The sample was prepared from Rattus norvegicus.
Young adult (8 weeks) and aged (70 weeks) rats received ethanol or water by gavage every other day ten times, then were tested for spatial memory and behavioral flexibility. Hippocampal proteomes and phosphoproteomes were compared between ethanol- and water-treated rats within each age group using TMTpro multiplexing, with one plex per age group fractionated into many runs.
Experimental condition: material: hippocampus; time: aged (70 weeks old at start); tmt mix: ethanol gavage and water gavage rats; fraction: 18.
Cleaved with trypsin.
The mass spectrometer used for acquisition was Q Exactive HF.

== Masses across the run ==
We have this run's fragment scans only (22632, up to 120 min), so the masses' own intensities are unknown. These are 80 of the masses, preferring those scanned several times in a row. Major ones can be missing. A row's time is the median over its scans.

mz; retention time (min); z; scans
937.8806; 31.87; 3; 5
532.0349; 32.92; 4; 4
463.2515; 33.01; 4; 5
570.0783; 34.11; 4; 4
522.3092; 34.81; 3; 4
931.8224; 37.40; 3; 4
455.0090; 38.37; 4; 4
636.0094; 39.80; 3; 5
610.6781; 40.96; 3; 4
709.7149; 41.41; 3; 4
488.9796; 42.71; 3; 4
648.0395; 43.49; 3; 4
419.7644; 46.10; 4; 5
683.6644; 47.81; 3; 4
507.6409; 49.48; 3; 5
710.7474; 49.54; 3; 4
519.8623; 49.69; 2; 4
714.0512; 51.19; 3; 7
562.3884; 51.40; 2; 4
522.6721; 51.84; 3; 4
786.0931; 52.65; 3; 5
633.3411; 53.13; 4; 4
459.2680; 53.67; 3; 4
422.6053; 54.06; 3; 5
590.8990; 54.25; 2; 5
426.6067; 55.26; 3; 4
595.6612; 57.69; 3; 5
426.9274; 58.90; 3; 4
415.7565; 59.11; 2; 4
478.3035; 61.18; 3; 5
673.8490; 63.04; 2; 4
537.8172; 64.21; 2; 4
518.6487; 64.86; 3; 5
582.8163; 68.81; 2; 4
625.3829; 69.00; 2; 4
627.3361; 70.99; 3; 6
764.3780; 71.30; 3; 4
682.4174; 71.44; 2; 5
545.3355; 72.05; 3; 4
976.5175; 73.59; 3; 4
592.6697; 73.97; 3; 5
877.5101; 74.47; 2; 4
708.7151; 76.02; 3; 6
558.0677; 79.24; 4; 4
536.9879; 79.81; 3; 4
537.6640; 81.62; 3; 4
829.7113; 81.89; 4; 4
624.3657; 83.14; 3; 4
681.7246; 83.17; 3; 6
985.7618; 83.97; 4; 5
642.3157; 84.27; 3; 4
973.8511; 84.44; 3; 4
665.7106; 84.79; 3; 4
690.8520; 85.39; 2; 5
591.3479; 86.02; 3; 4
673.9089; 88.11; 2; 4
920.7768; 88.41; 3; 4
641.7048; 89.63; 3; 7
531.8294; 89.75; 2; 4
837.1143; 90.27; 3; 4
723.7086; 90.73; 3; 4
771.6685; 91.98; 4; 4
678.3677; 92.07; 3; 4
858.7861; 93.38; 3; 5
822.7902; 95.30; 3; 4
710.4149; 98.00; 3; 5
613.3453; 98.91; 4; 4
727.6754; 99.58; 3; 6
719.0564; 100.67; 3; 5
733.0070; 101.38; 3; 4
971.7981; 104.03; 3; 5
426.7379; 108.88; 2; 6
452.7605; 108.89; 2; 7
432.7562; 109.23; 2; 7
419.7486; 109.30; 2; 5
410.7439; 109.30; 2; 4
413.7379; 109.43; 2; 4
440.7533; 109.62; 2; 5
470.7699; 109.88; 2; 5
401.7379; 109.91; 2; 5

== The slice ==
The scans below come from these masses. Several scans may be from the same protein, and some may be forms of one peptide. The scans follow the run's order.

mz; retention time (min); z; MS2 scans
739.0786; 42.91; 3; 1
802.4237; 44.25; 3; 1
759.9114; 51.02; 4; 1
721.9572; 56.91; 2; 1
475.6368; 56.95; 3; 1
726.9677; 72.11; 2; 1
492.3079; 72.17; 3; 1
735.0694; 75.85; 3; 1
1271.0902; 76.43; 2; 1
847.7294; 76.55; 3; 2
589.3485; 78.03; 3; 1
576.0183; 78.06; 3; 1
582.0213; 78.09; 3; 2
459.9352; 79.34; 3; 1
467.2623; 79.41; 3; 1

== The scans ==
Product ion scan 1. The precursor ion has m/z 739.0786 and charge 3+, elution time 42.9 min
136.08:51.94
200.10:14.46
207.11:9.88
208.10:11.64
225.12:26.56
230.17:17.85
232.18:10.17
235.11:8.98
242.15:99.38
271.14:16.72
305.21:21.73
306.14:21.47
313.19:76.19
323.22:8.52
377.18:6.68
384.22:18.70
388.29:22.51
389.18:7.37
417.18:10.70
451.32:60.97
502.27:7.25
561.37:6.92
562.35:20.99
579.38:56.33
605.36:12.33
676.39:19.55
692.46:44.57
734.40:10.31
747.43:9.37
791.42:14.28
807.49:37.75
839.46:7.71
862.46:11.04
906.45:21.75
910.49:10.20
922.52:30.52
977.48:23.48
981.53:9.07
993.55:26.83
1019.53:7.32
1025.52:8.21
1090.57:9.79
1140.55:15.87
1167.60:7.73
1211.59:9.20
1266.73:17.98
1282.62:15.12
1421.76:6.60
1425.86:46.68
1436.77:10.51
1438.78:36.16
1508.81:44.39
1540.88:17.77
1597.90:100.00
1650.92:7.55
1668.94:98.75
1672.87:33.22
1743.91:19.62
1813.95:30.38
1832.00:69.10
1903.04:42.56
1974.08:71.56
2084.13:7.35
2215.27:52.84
Peak assignments:
451.32  y1+
579.38  y2+
692.46  y3+
807.49  y4+
922.52  y5+
993.55  y6+
1425.86  y7+
1540.88  y8+
1597.90  y9+
1668.94  y10+
1832.00  y11+
1903.04  y12+
1974.08  y13+
242.15  b2+
313.19  b3+
384.22  b4+
561.37  y2-H2O+
562.35  y2-NH3+
1650.92  y10-H2O+
2084.13  y14-H2O+
225.12  b2-NH3+
200.10  int(QA)
207.11  int(AY-CO)
235.11  int(AY)
271.14  int(QAA)
306.14  int(AAY)
377.18  int(AAYA)
605.36  int(GDK[TMTpro])
676.39  int(AGDK[TMTpro])
734.40  int(DK[TMTpro]AD)
136.08  immonium Y
305.21  whole tag
Leading candidate: LQAAYAGDK[TMTpro]ADDIQK[TMTpro] 99%

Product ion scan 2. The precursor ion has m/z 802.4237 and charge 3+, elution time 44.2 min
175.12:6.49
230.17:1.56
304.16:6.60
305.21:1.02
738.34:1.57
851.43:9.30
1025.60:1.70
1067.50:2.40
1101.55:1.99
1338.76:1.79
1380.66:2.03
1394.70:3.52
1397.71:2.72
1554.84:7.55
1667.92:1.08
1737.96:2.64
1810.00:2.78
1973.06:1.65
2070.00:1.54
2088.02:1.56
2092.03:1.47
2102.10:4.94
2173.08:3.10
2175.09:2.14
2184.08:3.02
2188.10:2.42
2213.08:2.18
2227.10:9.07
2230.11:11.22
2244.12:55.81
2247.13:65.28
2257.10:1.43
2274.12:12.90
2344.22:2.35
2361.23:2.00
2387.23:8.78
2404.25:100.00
Peak assignments:
175.12  y1+
304.16  y2+
738.34  y6+
851.43  y7+
1067.50  y9+
1380.66  y12+
1025.60  b3+
1338.76  b6+
1554.84  b8+
1667.92  b9+
1810.00  b11+
1973.06  b12+
2102.10  b13+
305.21  whole tag
Leading candidate: [TMTpro]-K[TMTpro]HEAIETDIAAYEER plus a sodium ion in place of a proton (+21.982 Da), site not determined 40%

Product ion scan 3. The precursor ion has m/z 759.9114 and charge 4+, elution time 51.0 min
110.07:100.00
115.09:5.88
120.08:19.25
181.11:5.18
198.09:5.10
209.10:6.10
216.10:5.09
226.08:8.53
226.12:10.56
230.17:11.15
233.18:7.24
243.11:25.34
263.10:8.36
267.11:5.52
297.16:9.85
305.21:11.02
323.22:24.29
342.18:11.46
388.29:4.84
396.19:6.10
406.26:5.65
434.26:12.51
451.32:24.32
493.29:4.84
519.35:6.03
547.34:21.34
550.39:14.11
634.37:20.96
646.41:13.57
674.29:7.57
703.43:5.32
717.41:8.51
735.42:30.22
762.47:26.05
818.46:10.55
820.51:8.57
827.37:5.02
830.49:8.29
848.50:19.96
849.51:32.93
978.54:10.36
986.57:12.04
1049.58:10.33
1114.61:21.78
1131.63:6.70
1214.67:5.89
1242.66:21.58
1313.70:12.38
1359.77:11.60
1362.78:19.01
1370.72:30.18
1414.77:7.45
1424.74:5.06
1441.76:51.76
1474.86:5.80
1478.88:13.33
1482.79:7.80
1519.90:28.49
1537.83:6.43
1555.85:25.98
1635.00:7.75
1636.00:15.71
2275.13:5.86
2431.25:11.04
Peak assignments:
451.32  y1+
550.39  y2+
762.47  y4+
849.51  y5+
978.54  y6+
1049.58  y7+
1482.79  y11+
406.26  b1+
519.35  b2+
634.37  b3+
735.42  b4+
848.50  b5+
493.29  b6++
1114.61  b7+
1242.66  b8+
1313.70  b9+
1370.72  b10+
1441.76  b11+
717.41  b4-H2O+
830.49  b5-H2O+
1424.74  b11-NH3+
1537.83  b12-NH3+
820.51  a5+
1214.67  a8+
181.11  int(AH-CO)
209.10  int(AH)
226.12  int(PQ)
267.11  int(HE)
297.16  int(PQA)
110.07  immonium H
305.21  whole tag
Leading candidate: [TMTpro]-TIDTLHEQAGALPQAHAESPDVK[TMTpro] 99%

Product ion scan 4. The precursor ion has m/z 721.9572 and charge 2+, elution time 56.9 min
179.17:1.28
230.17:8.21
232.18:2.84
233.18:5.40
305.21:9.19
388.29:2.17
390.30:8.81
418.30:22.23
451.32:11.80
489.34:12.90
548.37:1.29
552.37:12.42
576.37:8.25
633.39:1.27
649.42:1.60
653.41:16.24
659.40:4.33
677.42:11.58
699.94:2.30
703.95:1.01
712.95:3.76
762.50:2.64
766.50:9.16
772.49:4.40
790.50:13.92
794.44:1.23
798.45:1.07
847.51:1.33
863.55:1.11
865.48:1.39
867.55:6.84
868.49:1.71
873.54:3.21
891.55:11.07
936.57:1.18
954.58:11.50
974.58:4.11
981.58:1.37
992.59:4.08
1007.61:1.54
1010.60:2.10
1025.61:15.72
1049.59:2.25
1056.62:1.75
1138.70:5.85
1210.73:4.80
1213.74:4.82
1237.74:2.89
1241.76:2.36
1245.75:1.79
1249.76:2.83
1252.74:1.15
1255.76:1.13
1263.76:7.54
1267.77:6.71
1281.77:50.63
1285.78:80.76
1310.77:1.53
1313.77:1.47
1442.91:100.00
Peak assignments:
451.32  y1+
552.37  y2+
653.41  y3+
766.50  y4+
867.55  y5+
954.58  y6+
1025.61  y7+
418.30  b1+
489.34  b2+
576.37  b3+
677.42  b4+
790.50  b5+
891.55  b6+
992.59  b7+
936.57  y6-H2O+
1007.61  y7-H2O+
659.40  b4-H2O+
772.49  b5-H2O+
873.54  b6-H2O+
974.58  b7-H2O+
390.30  a1+
548.37  a3+
649.42  a4+
762.50  a5+
863.55  a6+
712.95  prec-H2O++
1442.91  prec+
305.21  whole tag
Leading candidate: [TMTpro]-LASTLTTK[TMTpro] 99%

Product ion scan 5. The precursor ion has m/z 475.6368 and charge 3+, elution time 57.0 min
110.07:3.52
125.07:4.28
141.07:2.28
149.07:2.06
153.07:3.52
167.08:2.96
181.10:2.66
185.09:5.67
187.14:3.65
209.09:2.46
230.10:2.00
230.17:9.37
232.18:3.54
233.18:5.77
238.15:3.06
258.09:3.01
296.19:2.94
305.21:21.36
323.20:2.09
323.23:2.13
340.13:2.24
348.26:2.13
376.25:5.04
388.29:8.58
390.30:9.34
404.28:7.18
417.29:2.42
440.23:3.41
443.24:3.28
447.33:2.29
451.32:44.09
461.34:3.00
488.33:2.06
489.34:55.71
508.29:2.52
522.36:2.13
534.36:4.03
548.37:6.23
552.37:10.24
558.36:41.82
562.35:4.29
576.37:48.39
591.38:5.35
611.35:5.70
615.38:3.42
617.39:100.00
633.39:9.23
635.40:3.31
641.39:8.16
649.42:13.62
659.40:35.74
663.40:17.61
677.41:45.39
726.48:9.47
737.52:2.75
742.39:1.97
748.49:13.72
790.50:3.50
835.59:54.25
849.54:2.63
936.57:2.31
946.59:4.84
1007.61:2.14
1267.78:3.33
Compared with scan 4, this peptide measures about 18.01 Da lighter. Recurring here: that scan's b2+, b3+, b4+, b5+, y1+ and y2+. Shifted by that mass: that scan's y3+ to 635.40, y4+ to 748.49, y5+ to 849.54, y6+ to 936.57, y7+ to 1007.61.
Peak assignments:
451.32  y1+
552.37  y2+
635.40  y3+
748.49  y4+
849.54  y5+
936.57  y6+
1007.61  y7+
489.34  b2+
576.37  b3+
677.41  b4+
790.50  b5+
534.36  y2-H2O+
617.39  y3-H2O+
558.36  b3-H2O+
659.40  b4-H2O+
390.30  a1+
461.34  a2+
548.37  a3+
649.42  a4+
167.08  int(T[Dehydrated]T-H2O)
185.09  int(T[Dehydrated]T)
305.21  whole tag
Leading candidate: [TMTpro]-LASTLT[Dehydrated]TK[TMTpro] 85% or [TMTpro]-LASTLTT[Dehydrated]K[TMTpro] 5%
Localization is not certain.

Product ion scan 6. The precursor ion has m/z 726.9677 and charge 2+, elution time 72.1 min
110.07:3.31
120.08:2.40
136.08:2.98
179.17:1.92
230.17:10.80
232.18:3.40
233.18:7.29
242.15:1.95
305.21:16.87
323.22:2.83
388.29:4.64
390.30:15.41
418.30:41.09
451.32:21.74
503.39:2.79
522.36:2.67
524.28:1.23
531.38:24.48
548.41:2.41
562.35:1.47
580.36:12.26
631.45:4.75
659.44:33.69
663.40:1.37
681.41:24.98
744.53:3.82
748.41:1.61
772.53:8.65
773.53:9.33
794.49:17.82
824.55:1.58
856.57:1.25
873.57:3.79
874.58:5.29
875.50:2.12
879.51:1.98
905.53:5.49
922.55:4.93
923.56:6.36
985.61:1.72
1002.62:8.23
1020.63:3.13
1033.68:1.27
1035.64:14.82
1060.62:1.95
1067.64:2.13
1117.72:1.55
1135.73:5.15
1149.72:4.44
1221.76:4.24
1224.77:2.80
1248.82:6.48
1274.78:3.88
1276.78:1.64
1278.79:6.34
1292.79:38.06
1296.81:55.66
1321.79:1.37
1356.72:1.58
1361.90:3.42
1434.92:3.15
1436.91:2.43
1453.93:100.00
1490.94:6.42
Peak assignments:
451.32  y1+
580.36  y2+
681.41  y3+
794.49  y4+
922.55  y5+
1035.64  y6+
418.30  b1+
531.38  b2+
659.44  b3+
772.53  b4+
873.57  b5+
1002.62  b6+
562.35  y2-H2O+
663.40  y3-H2O+
905.53  y5-NH3+
390.30  a1+
503.39  a2+
631.45  a3+
744.53  a4+
242.15  int(LQ)
305.21  whole tag
Leading candidate: [TMTpro]-LLQLTEK[TMTpro] 99%

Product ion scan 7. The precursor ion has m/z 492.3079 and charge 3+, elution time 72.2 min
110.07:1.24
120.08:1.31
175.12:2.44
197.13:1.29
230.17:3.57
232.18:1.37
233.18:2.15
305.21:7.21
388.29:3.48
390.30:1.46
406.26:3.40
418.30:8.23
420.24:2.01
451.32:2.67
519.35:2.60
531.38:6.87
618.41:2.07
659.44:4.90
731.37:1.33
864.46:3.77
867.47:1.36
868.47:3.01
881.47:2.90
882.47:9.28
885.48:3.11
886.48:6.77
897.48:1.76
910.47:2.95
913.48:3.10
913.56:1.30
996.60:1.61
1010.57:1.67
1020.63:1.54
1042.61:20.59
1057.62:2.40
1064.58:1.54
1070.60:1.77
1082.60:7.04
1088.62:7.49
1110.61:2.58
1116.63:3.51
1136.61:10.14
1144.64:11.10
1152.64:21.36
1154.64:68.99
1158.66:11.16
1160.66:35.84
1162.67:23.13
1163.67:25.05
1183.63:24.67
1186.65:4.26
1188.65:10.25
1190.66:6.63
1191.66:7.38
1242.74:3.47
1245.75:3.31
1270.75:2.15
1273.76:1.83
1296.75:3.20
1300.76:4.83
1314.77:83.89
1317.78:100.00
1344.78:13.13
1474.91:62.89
Peak assignments: nothing assigned
Leading candidate: no confident match

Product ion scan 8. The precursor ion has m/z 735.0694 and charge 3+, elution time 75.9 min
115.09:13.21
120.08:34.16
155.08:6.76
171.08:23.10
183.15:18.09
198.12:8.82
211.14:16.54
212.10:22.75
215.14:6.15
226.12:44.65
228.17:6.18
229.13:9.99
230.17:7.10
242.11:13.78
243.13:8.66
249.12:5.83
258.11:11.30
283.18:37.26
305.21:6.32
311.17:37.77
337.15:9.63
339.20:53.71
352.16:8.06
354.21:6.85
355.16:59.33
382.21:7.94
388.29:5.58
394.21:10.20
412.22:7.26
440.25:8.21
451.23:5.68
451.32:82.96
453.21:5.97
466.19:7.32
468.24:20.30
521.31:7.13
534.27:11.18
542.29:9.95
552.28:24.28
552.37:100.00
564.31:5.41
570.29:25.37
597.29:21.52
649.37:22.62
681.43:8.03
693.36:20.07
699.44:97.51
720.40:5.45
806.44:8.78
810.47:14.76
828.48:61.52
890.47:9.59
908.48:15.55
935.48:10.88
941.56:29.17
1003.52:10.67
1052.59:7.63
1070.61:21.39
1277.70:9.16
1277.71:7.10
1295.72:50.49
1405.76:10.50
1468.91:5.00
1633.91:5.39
Peak assignments:
451.32  y1+
552.37  y2+
699.44  y3+
828.48  y4+
941.56  y5+
1070.61  y6+
1295.72  y8+
1633.91  y11+
570.29  b7+
908.48  b10+
681.43  y3-H2O+
810.47  y4-H2O+
1052.59  y6-H2O+
1277.71  y8-H2O+
1405.76  y9-H2O+
171.08  b2-H2O+
242.11  b3-H2O+
453.21  b6-H2O+
552.28  b7-H2O+
890.47  b10-H2O+
542.29  a7+
155.08  int(PG)
183.15  int(PL-CO)
198.12  int(QP-CO)
211.14  int(PL)
212.10  int(PGG)
215.14  int(EL-CO)
226.12  int(QP)
243.13  int(EL)
249.12  int(FT)
258.11  int(QE)
311.17  int(PGGV)
337.15  int(PQE-H2O)
339.20  int(PLQ)
355.16  int(PQE)
468.24  int(PQEL)
521.31  int(PGGVPL)
564.31  int(PLQPQ)
597.29  int(PQELE)
693.36  int(PLQPQE)
120.08  immonium F
305.21  whole tag
Leading candidate: TSAPGGVPLQPQELEFTK[TMTpro] 90%

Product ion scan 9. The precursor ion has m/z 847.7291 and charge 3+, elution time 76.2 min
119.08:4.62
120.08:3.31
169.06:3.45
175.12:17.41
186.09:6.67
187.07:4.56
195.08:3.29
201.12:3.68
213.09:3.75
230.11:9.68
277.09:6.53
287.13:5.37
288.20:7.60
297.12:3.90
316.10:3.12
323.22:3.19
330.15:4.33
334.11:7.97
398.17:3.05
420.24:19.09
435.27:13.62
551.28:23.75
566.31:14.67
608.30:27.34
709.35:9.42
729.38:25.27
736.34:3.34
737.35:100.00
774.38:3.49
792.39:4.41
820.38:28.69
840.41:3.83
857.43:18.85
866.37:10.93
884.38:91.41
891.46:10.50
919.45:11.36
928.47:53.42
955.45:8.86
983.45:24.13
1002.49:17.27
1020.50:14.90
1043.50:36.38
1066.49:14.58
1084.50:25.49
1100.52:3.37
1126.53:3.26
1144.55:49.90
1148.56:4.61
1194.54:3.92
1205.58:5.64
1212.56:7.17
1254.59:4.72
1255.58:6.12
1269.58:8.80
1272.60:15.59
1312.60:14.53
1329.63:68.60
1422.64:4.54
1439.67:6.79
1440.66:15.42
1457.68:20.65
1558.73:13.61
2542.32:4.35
Peak assignments:
175.12  y1+
288.20  y2+
435.27  y3+
566.31  y4+
729.38  y5+
857.43  y6+
928.47  y7+
1043.50  y8+
1144.55  y9+
1272.60  y10+
1329.63  y11+
1457.68  y12+
1558.73  y13+
420.24  b1+
551.28  b2+
608.30  b3+
737.35  b4+
884.38  b5+
983.45  b6+
1084.50  b7+
1212.56  b8+
1269.58  b9+
840.41  y6-NH3+
1126.53  y9-H2O+
1254.59  y10-H2O+
1255.58  y10-NH3+
1312.60  y11-NH3+
1439.67  y12-H2O+
1440.66  y12-NH3+
820.38  b5-CH4SO+
866.37  b5-H2O+
919.45  b6-CH4SO+
1020.50  b7-CH4SO+
1066.49  b7-H2O+
1148.56  b8-CH4SO+
1194.54  b8-H2O+
1205.58  b9-CH4SO+
709.35  a4+
955.45  a6+
169.06  int(GE-H2O)
186.09  int(QG)
187.07  int(GE)
201.12  int(VT)
230.11  int(TQ)
277.09  int(EM[Oxidation])
287.13  int(TQG)
316.10  int(GEM[Oxidation]-H2O)
334.11  int(GEM[Oxidation])
120.08  immonium F
Leading candidate: [TMTpro]-DMGEM[Oxidation]VTQGQTDAQYMFLR 99%

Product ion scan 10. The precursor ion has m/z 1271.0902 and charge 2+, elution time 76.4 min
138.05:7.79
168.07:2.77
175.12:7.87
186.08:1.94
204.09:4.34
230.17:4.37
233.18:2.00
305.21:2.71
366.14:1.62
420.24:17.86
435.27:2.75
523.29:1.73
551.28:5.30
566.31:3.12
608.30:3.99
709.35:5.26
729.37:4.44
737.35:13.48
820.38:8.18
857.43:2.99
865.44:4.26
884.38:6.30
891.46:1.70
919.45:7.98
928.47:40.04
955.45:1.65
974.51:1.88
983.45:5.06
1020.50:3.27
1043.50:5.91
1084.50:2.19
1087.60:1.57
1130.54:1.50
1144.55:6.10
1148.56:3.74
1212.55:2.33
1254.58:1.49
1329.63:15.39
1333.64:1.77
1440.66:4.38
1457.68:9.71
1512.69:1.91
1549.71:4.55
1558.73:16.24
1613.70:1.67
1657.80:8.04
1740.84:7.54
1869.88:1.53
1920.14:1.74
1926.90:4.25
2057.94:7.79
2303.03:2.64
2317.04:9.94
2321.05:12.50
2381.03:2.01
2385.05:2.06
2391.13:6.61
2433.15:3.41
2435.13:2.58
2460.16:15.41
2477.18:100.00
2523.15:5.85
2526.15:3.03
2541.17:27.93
Same neutral mass as scan 9, in a different charge state and at about the same time. Shared peaks include scan 9's y5+, y6+, y7+, y8+, y9+, y11+, y12+ and y13+.
Peak assignments:
175.12  y1+
435.27  y3+
566.31  y4+
729.37  y5+
857.43  y6+
928.47  y7+
1043.50  y8+
1144.55  y9+
1329.63  y11+
1457.68  y12+
1558.73  y13+
1657.80  y14+
420.24  b1+
551.28  b2+
608.30  b3+
737.35  b4+
884.38  b5+
983.45  b6+
1084.50  b7+
1212.55  b8+
1613.70  b12+
1440.66  y12-NH3+
1740.84  y15-CH4SO+
1869.88  y16-CH4SO+
1926.90  y17-CH4SO+
2057.94  y18-CH4SO+
820.38  b5-CH4SO+
919.45  b6-CH4SO+
1020.50  b7-CH4SO+
1148.56  b8-CH4SO+
1333.64  b10-CH4SO+
1549.71  b12-CH4SO+
523.29  a2+
709.35  a4+
955.45  a6+
2541.17  prec+
305.21  whole tag
Leading candidate: [TMTpro]-DMGEM[Oxidation]VTQGQTDAQYMFLR 99%

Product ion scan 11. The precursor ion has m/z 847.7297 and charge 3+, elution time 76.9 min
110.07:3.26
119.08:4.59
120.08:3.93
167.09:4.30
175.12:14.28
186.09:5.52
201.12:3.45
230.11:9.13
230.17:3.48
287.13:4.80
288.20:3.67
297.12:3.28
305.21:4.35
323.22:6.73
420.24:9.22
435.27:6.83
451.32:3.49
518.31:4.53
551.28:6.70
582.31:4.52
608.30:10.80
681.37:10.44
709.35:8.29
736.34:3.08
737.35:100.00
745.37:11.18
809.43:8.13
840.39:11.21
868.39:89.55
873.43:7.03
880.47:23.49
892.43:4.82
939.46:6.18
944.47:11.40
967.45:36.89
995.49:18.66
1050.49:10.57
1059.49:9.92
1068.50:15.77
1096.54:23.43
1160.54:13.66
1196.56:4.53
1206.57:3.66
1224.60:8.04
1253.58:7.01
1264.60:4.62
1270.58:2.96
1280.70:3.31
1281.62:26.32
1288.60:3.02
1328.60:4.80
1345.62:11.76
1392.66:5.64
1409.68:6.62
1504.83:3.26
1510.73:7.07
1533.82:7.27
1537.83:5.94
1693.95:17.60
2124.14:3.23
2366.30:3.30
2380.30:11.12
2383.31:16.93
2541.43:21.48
Same neutral mass as scan 10, at another charge. A modification may sit on another residue here, which would move the fragments between the two sites. Recurring here: scan 10's b1+, b2+, b3+, b4+, y1+ and y3+.
Peak assignments:
175.12  y1+
288.20  y2+
435.27  y3+
582.31  y4+
745.37  y5+
873.43  y6+
944.47  y7+
1059.49  y8+
1160.54  y9+
1288.60  y10+
1345.62  y11+
420.24  b1+
551.28  b2+
608.30  b3+
737.35  b4+
868.39  b5+
967.45  b6+
1068.50  b7+
1196.56  b8+
1253.58  b9+
518.31  y4-CH4SO+
681.37  y5-CH4SO+
809.43  y6-CH4SO+
880.47  y7-CH4SO+
995.49  y8-CH4SO+
1096.54  y9-CH4SO+
1224.60  y10-CH4SO+
1270.58  y10-H2O+
1281.62  y11-CH4SO+
1328.60  y11-NH3+
1409.68  y12-CH4SO+
1510.73  y13-CH4SO+
1050.49  b7-H2O+
709.35  a4+
840.39  a5+
939.46  a6+
186.09  int(QG)
201.12  int(VT)
230.11  int(TQ)
287.13  int(TQG)
120.08  immonium F
305.21  whole tag
Leading candidate: [TMTpro]-DMGEMVTQGQTDAQYM[Oxidation]FLR 99%

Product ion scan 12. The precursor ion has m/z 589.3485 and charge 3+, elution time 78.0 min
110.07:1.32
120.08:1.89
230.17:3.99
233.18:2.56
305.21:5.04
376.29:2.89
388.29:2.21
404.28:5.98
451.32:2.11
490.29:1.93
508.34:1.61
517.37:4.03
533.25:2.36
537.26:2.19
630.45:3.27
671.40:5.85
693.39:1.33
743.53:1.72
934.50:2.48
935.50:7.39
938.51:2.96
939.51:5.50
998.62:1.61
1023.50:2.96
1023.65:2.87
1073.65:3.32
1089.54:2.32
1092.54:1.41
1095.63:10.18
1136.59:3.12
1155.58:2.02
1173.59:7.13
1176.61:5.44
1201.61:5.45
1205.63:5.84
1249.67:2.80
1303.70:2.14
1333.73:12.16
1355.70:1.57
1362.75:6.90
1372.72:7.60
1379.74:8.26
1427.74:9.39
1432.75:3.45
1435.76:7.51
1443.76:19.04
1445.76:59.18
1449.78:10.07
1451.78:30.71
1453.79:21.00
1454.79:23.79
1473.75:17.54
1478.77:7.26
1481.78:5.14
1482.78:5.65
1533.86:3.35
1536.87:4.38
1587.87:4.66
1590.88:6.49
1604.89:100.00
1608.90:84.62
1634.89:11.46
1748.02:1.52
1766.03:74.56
Peak assignments:
451.32  y1+
508.34  y2+
671.40  y3+
1023.50  y6+
1136.59  y7+
1249.67  y8+
1362.75  y9+
404.28  b1+
517.37  b2+
630.45  b3+
743.53  b4+
1095.63  b7+
376.29  a1+
1766.03  prec+
305.21  whole tag
Leading candidate: [TMTpro]-VLLLSQDYGK[TMTpro] with a sodium ion in place of a proton (+21.982 Da) (unlocalised) 40%

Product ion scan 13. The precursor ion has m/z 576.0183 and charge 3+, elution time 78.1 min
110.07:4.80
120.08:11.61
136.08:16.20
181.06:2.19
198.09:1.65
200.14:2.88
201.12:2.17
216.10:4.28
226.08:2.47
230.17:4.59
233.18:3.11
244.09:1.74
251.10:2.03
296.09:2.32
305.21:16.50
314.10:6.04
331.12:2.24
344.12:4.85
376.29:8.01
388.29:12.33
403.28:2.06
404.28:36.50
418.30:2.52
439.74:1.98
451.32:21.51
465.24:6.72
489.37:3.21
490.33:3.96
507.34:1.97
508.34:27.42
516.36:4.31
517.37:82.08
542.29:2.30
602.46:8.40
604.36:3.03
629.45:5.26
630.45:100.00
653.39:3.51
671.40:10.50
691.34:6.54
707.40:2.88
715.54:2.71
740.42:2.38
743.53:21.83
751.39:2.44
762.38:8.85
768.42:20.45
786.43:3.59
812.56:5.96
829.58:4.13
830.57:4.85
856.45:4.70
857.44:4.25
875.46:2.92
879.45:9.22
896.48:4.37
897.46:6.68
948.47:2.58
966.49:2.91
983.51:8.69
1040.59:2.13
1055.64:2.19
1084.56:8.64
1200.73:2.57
Peak assignments:
451.32  y1+
508.34  y2+
671.40  y3+
768.42  y4+
896.48  y5+
983.51  y6+
404.28  b1+
517.37  b2+
630.45  b3+
743.53  b4+
830.57  b5+
1055.64  b7+
490.33  y2-H2O+
653.39  y3-H2O+
751.39  y4-NH3+
879.45  y5-NH3+
439.74  y5-H2O++
966.49  y6-NH3+
812.56  b5-H2O+
376.29  a1+
489.37  a2+
602.46  a3+
715.54  a4+
198.09  int(QD[Dehydrated]-CO)
201.12  int(LS)
216.10  int(SQ)
226.08  int(QD[Dehydrated])
136.08  immonium Y
305.21  whole tag
Leading candidate: [TMTpro]-VLLLSQD[Dehydrated]YGK[TMTpro] 90%

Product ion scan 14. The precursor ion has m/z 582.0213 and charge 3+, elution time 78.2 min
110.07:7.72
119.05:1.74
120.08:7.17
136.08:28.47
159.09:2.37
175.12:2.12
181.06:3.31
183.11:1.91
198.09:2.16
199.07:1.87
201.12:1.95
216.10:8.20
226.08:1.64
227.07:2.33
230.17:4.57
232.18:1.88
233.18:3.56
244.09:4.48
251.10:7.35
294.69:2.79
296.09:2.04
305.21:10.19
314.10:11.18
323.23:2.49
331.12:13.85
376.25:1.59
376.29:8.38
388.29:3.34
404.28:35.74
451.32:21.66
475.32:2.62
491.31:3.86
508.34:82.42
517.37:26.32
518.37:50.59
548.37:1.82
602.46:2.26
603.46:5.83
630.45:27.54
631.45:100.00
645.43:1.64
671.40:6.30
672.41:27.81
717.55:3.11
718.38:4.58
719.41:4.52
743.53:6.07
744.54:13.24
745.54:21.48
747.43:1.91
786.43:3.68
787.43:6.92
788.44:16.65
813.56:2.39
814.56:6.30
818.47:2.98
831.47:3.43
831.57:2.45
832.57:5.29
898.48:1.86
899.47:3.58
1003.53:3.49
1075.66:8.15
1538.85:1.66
Against scan 13, the neutral mass is about 18.01 Da heavier. The peaks in common include scan 13's b1+, b2+, b3+, b4+, y1+, y2+ and y3+. Moved by the same mass: scan 13's y4+ to 786.43.
Peak assignments:
451.32  y1+
508.34  y2+
671.40  y3+
786.43  y4+
404.28  b1+
517.37  b2+
630.45  b3+
743.53  b4+
491.31  y2-NH3+
376.29  a1+
602.46  a3+
331.12  int(SQD)
136.08  immonium Y
305.21  whole tag
Leading candidate: [TMTpro]-VLLLSQDYGK[TMTpro] 99%

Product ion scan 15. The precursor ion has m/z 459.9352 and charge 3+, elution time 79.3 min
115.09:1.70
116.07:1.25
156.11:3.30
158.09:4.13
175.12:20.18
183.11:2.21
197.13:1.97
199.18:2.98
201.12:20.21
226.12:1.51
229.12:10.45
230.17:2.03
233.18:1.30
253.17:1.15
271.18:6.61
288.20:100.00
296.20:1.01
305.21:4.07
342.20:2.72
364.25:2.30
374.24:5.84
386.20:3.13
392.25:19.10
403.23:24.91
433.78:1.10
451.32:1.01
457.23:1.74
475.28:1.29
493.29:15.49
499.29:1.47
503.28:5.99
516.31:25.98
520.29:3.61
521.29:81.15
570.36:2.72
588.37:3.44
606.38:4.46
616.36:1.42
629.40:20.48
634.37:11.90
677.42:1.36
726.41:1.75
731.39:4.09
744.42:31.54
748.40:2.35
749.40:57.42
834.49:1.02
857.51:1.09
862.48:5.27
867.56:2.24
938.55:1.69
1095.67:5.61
Peak assignments:
175.12  y1+
288.20  y2+
403.23  y3+
516.31  y4+
629.40  y5+
744.42  y6+
857.51  y7+
392.25  b1+
521.29  b2+
634.37  b3+
749.40  b4+
862.48  b5+
158.09  y1-NH3+
271.18  y2-NH3+
386.20  y3-NH3+
499.29  y4-NH3+
726.41  y6-H2O+
503.28  b2-H2O+
616.36  b3-H2O+
731.39  b4-H2O+
364.25  a1+
493.29  a2+
606.38  a3+
834.49  a5+
201.12  int(ID-CO)
229.12  int(ID)
342.20  int(IDL)
457.23  int(DLLD)
305.21  whole tag
Leading candidate: [TMTpro]-SEIDLLDIR 50% or [TMTpro]-SELDLLDIR 50%
Mass alone cannot separate the I and L versions.

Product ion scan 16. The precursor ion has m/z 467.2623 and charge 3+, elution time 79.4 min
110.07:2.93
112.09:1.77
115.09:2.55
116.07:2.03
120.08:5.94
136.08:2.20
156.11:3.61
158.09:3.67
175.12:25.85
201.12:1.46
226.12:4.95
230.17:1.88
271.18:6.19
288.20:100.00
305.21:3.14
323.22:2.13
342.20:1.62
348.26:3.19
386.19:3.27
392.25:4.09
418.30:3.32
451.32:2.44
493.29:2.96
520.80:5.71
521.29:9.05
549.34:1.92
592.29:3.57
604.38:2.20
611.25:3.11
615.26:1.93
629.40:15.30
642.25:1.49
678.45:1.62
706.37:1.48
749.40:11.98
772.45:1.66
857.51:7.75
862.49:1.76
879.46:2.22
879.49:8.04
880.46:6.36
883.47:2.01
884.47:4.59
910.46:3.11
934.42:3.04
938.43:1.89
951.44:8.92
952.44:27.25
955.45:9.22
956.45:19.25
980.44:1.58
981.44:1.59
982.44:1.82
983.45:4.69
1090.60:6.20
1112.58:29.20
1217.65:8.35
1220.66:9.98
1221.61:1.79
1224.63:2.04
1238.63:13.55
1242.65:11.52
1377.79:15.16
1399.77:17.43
Peak assignments:
175.12  y1+
288.20  y2+
629.40  y5+
879.49  y7+
392.25  b1+
521.29  b2+
884.47  b5+
1112.58  b7+
158.09  y1-NH3+
271.18  y2-NH3+
493.29  a2+
1399.77  prec+
342.20  int(LLD)
112.09  immonium R-NH3
305.21  whole tag
Leading candidate: [TMTpro]-SELDLLDIR with a sodium ion in place of a proton (+21.982 Da) (unlocalised) 65% or [TMTpro]-SEIDLLDIR, carrying a sodium ion in place of a proton (+21.982 Da) at an undetermined site 25%
Mass alone cannot separate the I and L versions.

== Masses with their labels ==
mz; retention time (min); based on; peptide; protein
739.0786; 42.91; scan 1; LQAAYAGDK[TMTpro]ADDIQK[TMTpro]; Sptbn1
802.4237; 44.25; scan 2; [TMTpro]-K[TMTpro]HEAIETDIAAYEER plus a sodium ion in place of a proton (+21.982 Da), site not determined (only a guess); Sptbn1, if the peptide is right
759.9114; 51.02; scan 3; [TMTpro]-TIDTLHEQAGALPQAHAESPDVK[TMTpro]; Sptbn1
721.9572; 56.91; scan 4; [TMTpro]-LASTLTTK[TMTpro]; Uqcrc2
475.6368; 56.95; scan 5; [TMTpro]-LASTLT[Dehydrated]TK[TMTpro] (site uncertain); Uqcrc2
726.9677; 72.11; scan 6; [TMTpro]-LLQLTEK[TMTpro]; Sptbn1
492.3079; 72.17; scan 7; unknown; -
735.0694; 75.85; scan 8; TSAPGGVPLQPQELEFTK[TMTpro]; Uqcrc2
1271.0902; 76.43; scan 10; [TMTpro]-DMGEM[Oxidation]VTQGQTDAQYMFLR; Sptbn1
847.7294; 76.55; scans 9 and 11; [TMTpro]-DMGEMVTQGQTDAQYM[Oxidation]FLR; Sptbn1
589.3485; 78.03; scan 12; [TMTpro]-VLLLSQDYGK[TMTpro], carrying a sodium ion in place of a proton (+21.982 Da) at an undetermined site (only a guess); Sptbn1, if the peptide is right
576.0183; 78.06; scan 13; [TMTpro]-VLLLSQD[Dehydrated]YGK[TMTpro]; Sptbn1
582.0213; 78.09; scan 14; [TMTpro]-VLLLSQDYGK[TMTpro]; Sptbn1
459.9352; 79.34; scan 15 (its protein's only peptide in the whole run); [TMTpro]-SEIDLLDIR (I or L uncertain); Anxa3 (rests on one peptide)
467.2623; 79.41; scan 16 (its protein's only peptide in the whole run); [TMTpro]-SELDLLDIR and a sodium ion in place of a proton (+21.982 Da), position not fixed by the fragments (I or L uncertain); Anxa3 (rests on one peptide)

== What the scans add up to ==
- Scans 1, 3, 6, 9, 10, 11, 13 and 14: 5 peptides of Spectrin beta chain (Sptbn1, A6JQC5). These scans cover residues 549-558, 799-821, 1123-1141, 1870-1884 and 1992-1998 of its 2363 residues. Scans 2 and 12 may belong here too.
- Scans 4, 5 and 8: 2 peptides of Cytochrome b-c1 complex subunit 2, mitochondrial (Uqcrc2, P32551). These scans cover residues 24-41 and 84-91 of its 452 residues.
- Scans 15 and 16: 2 peptides of Annexin A3 (Anxa3, P14669). These scans cover residues 281-289 of its 324 residues.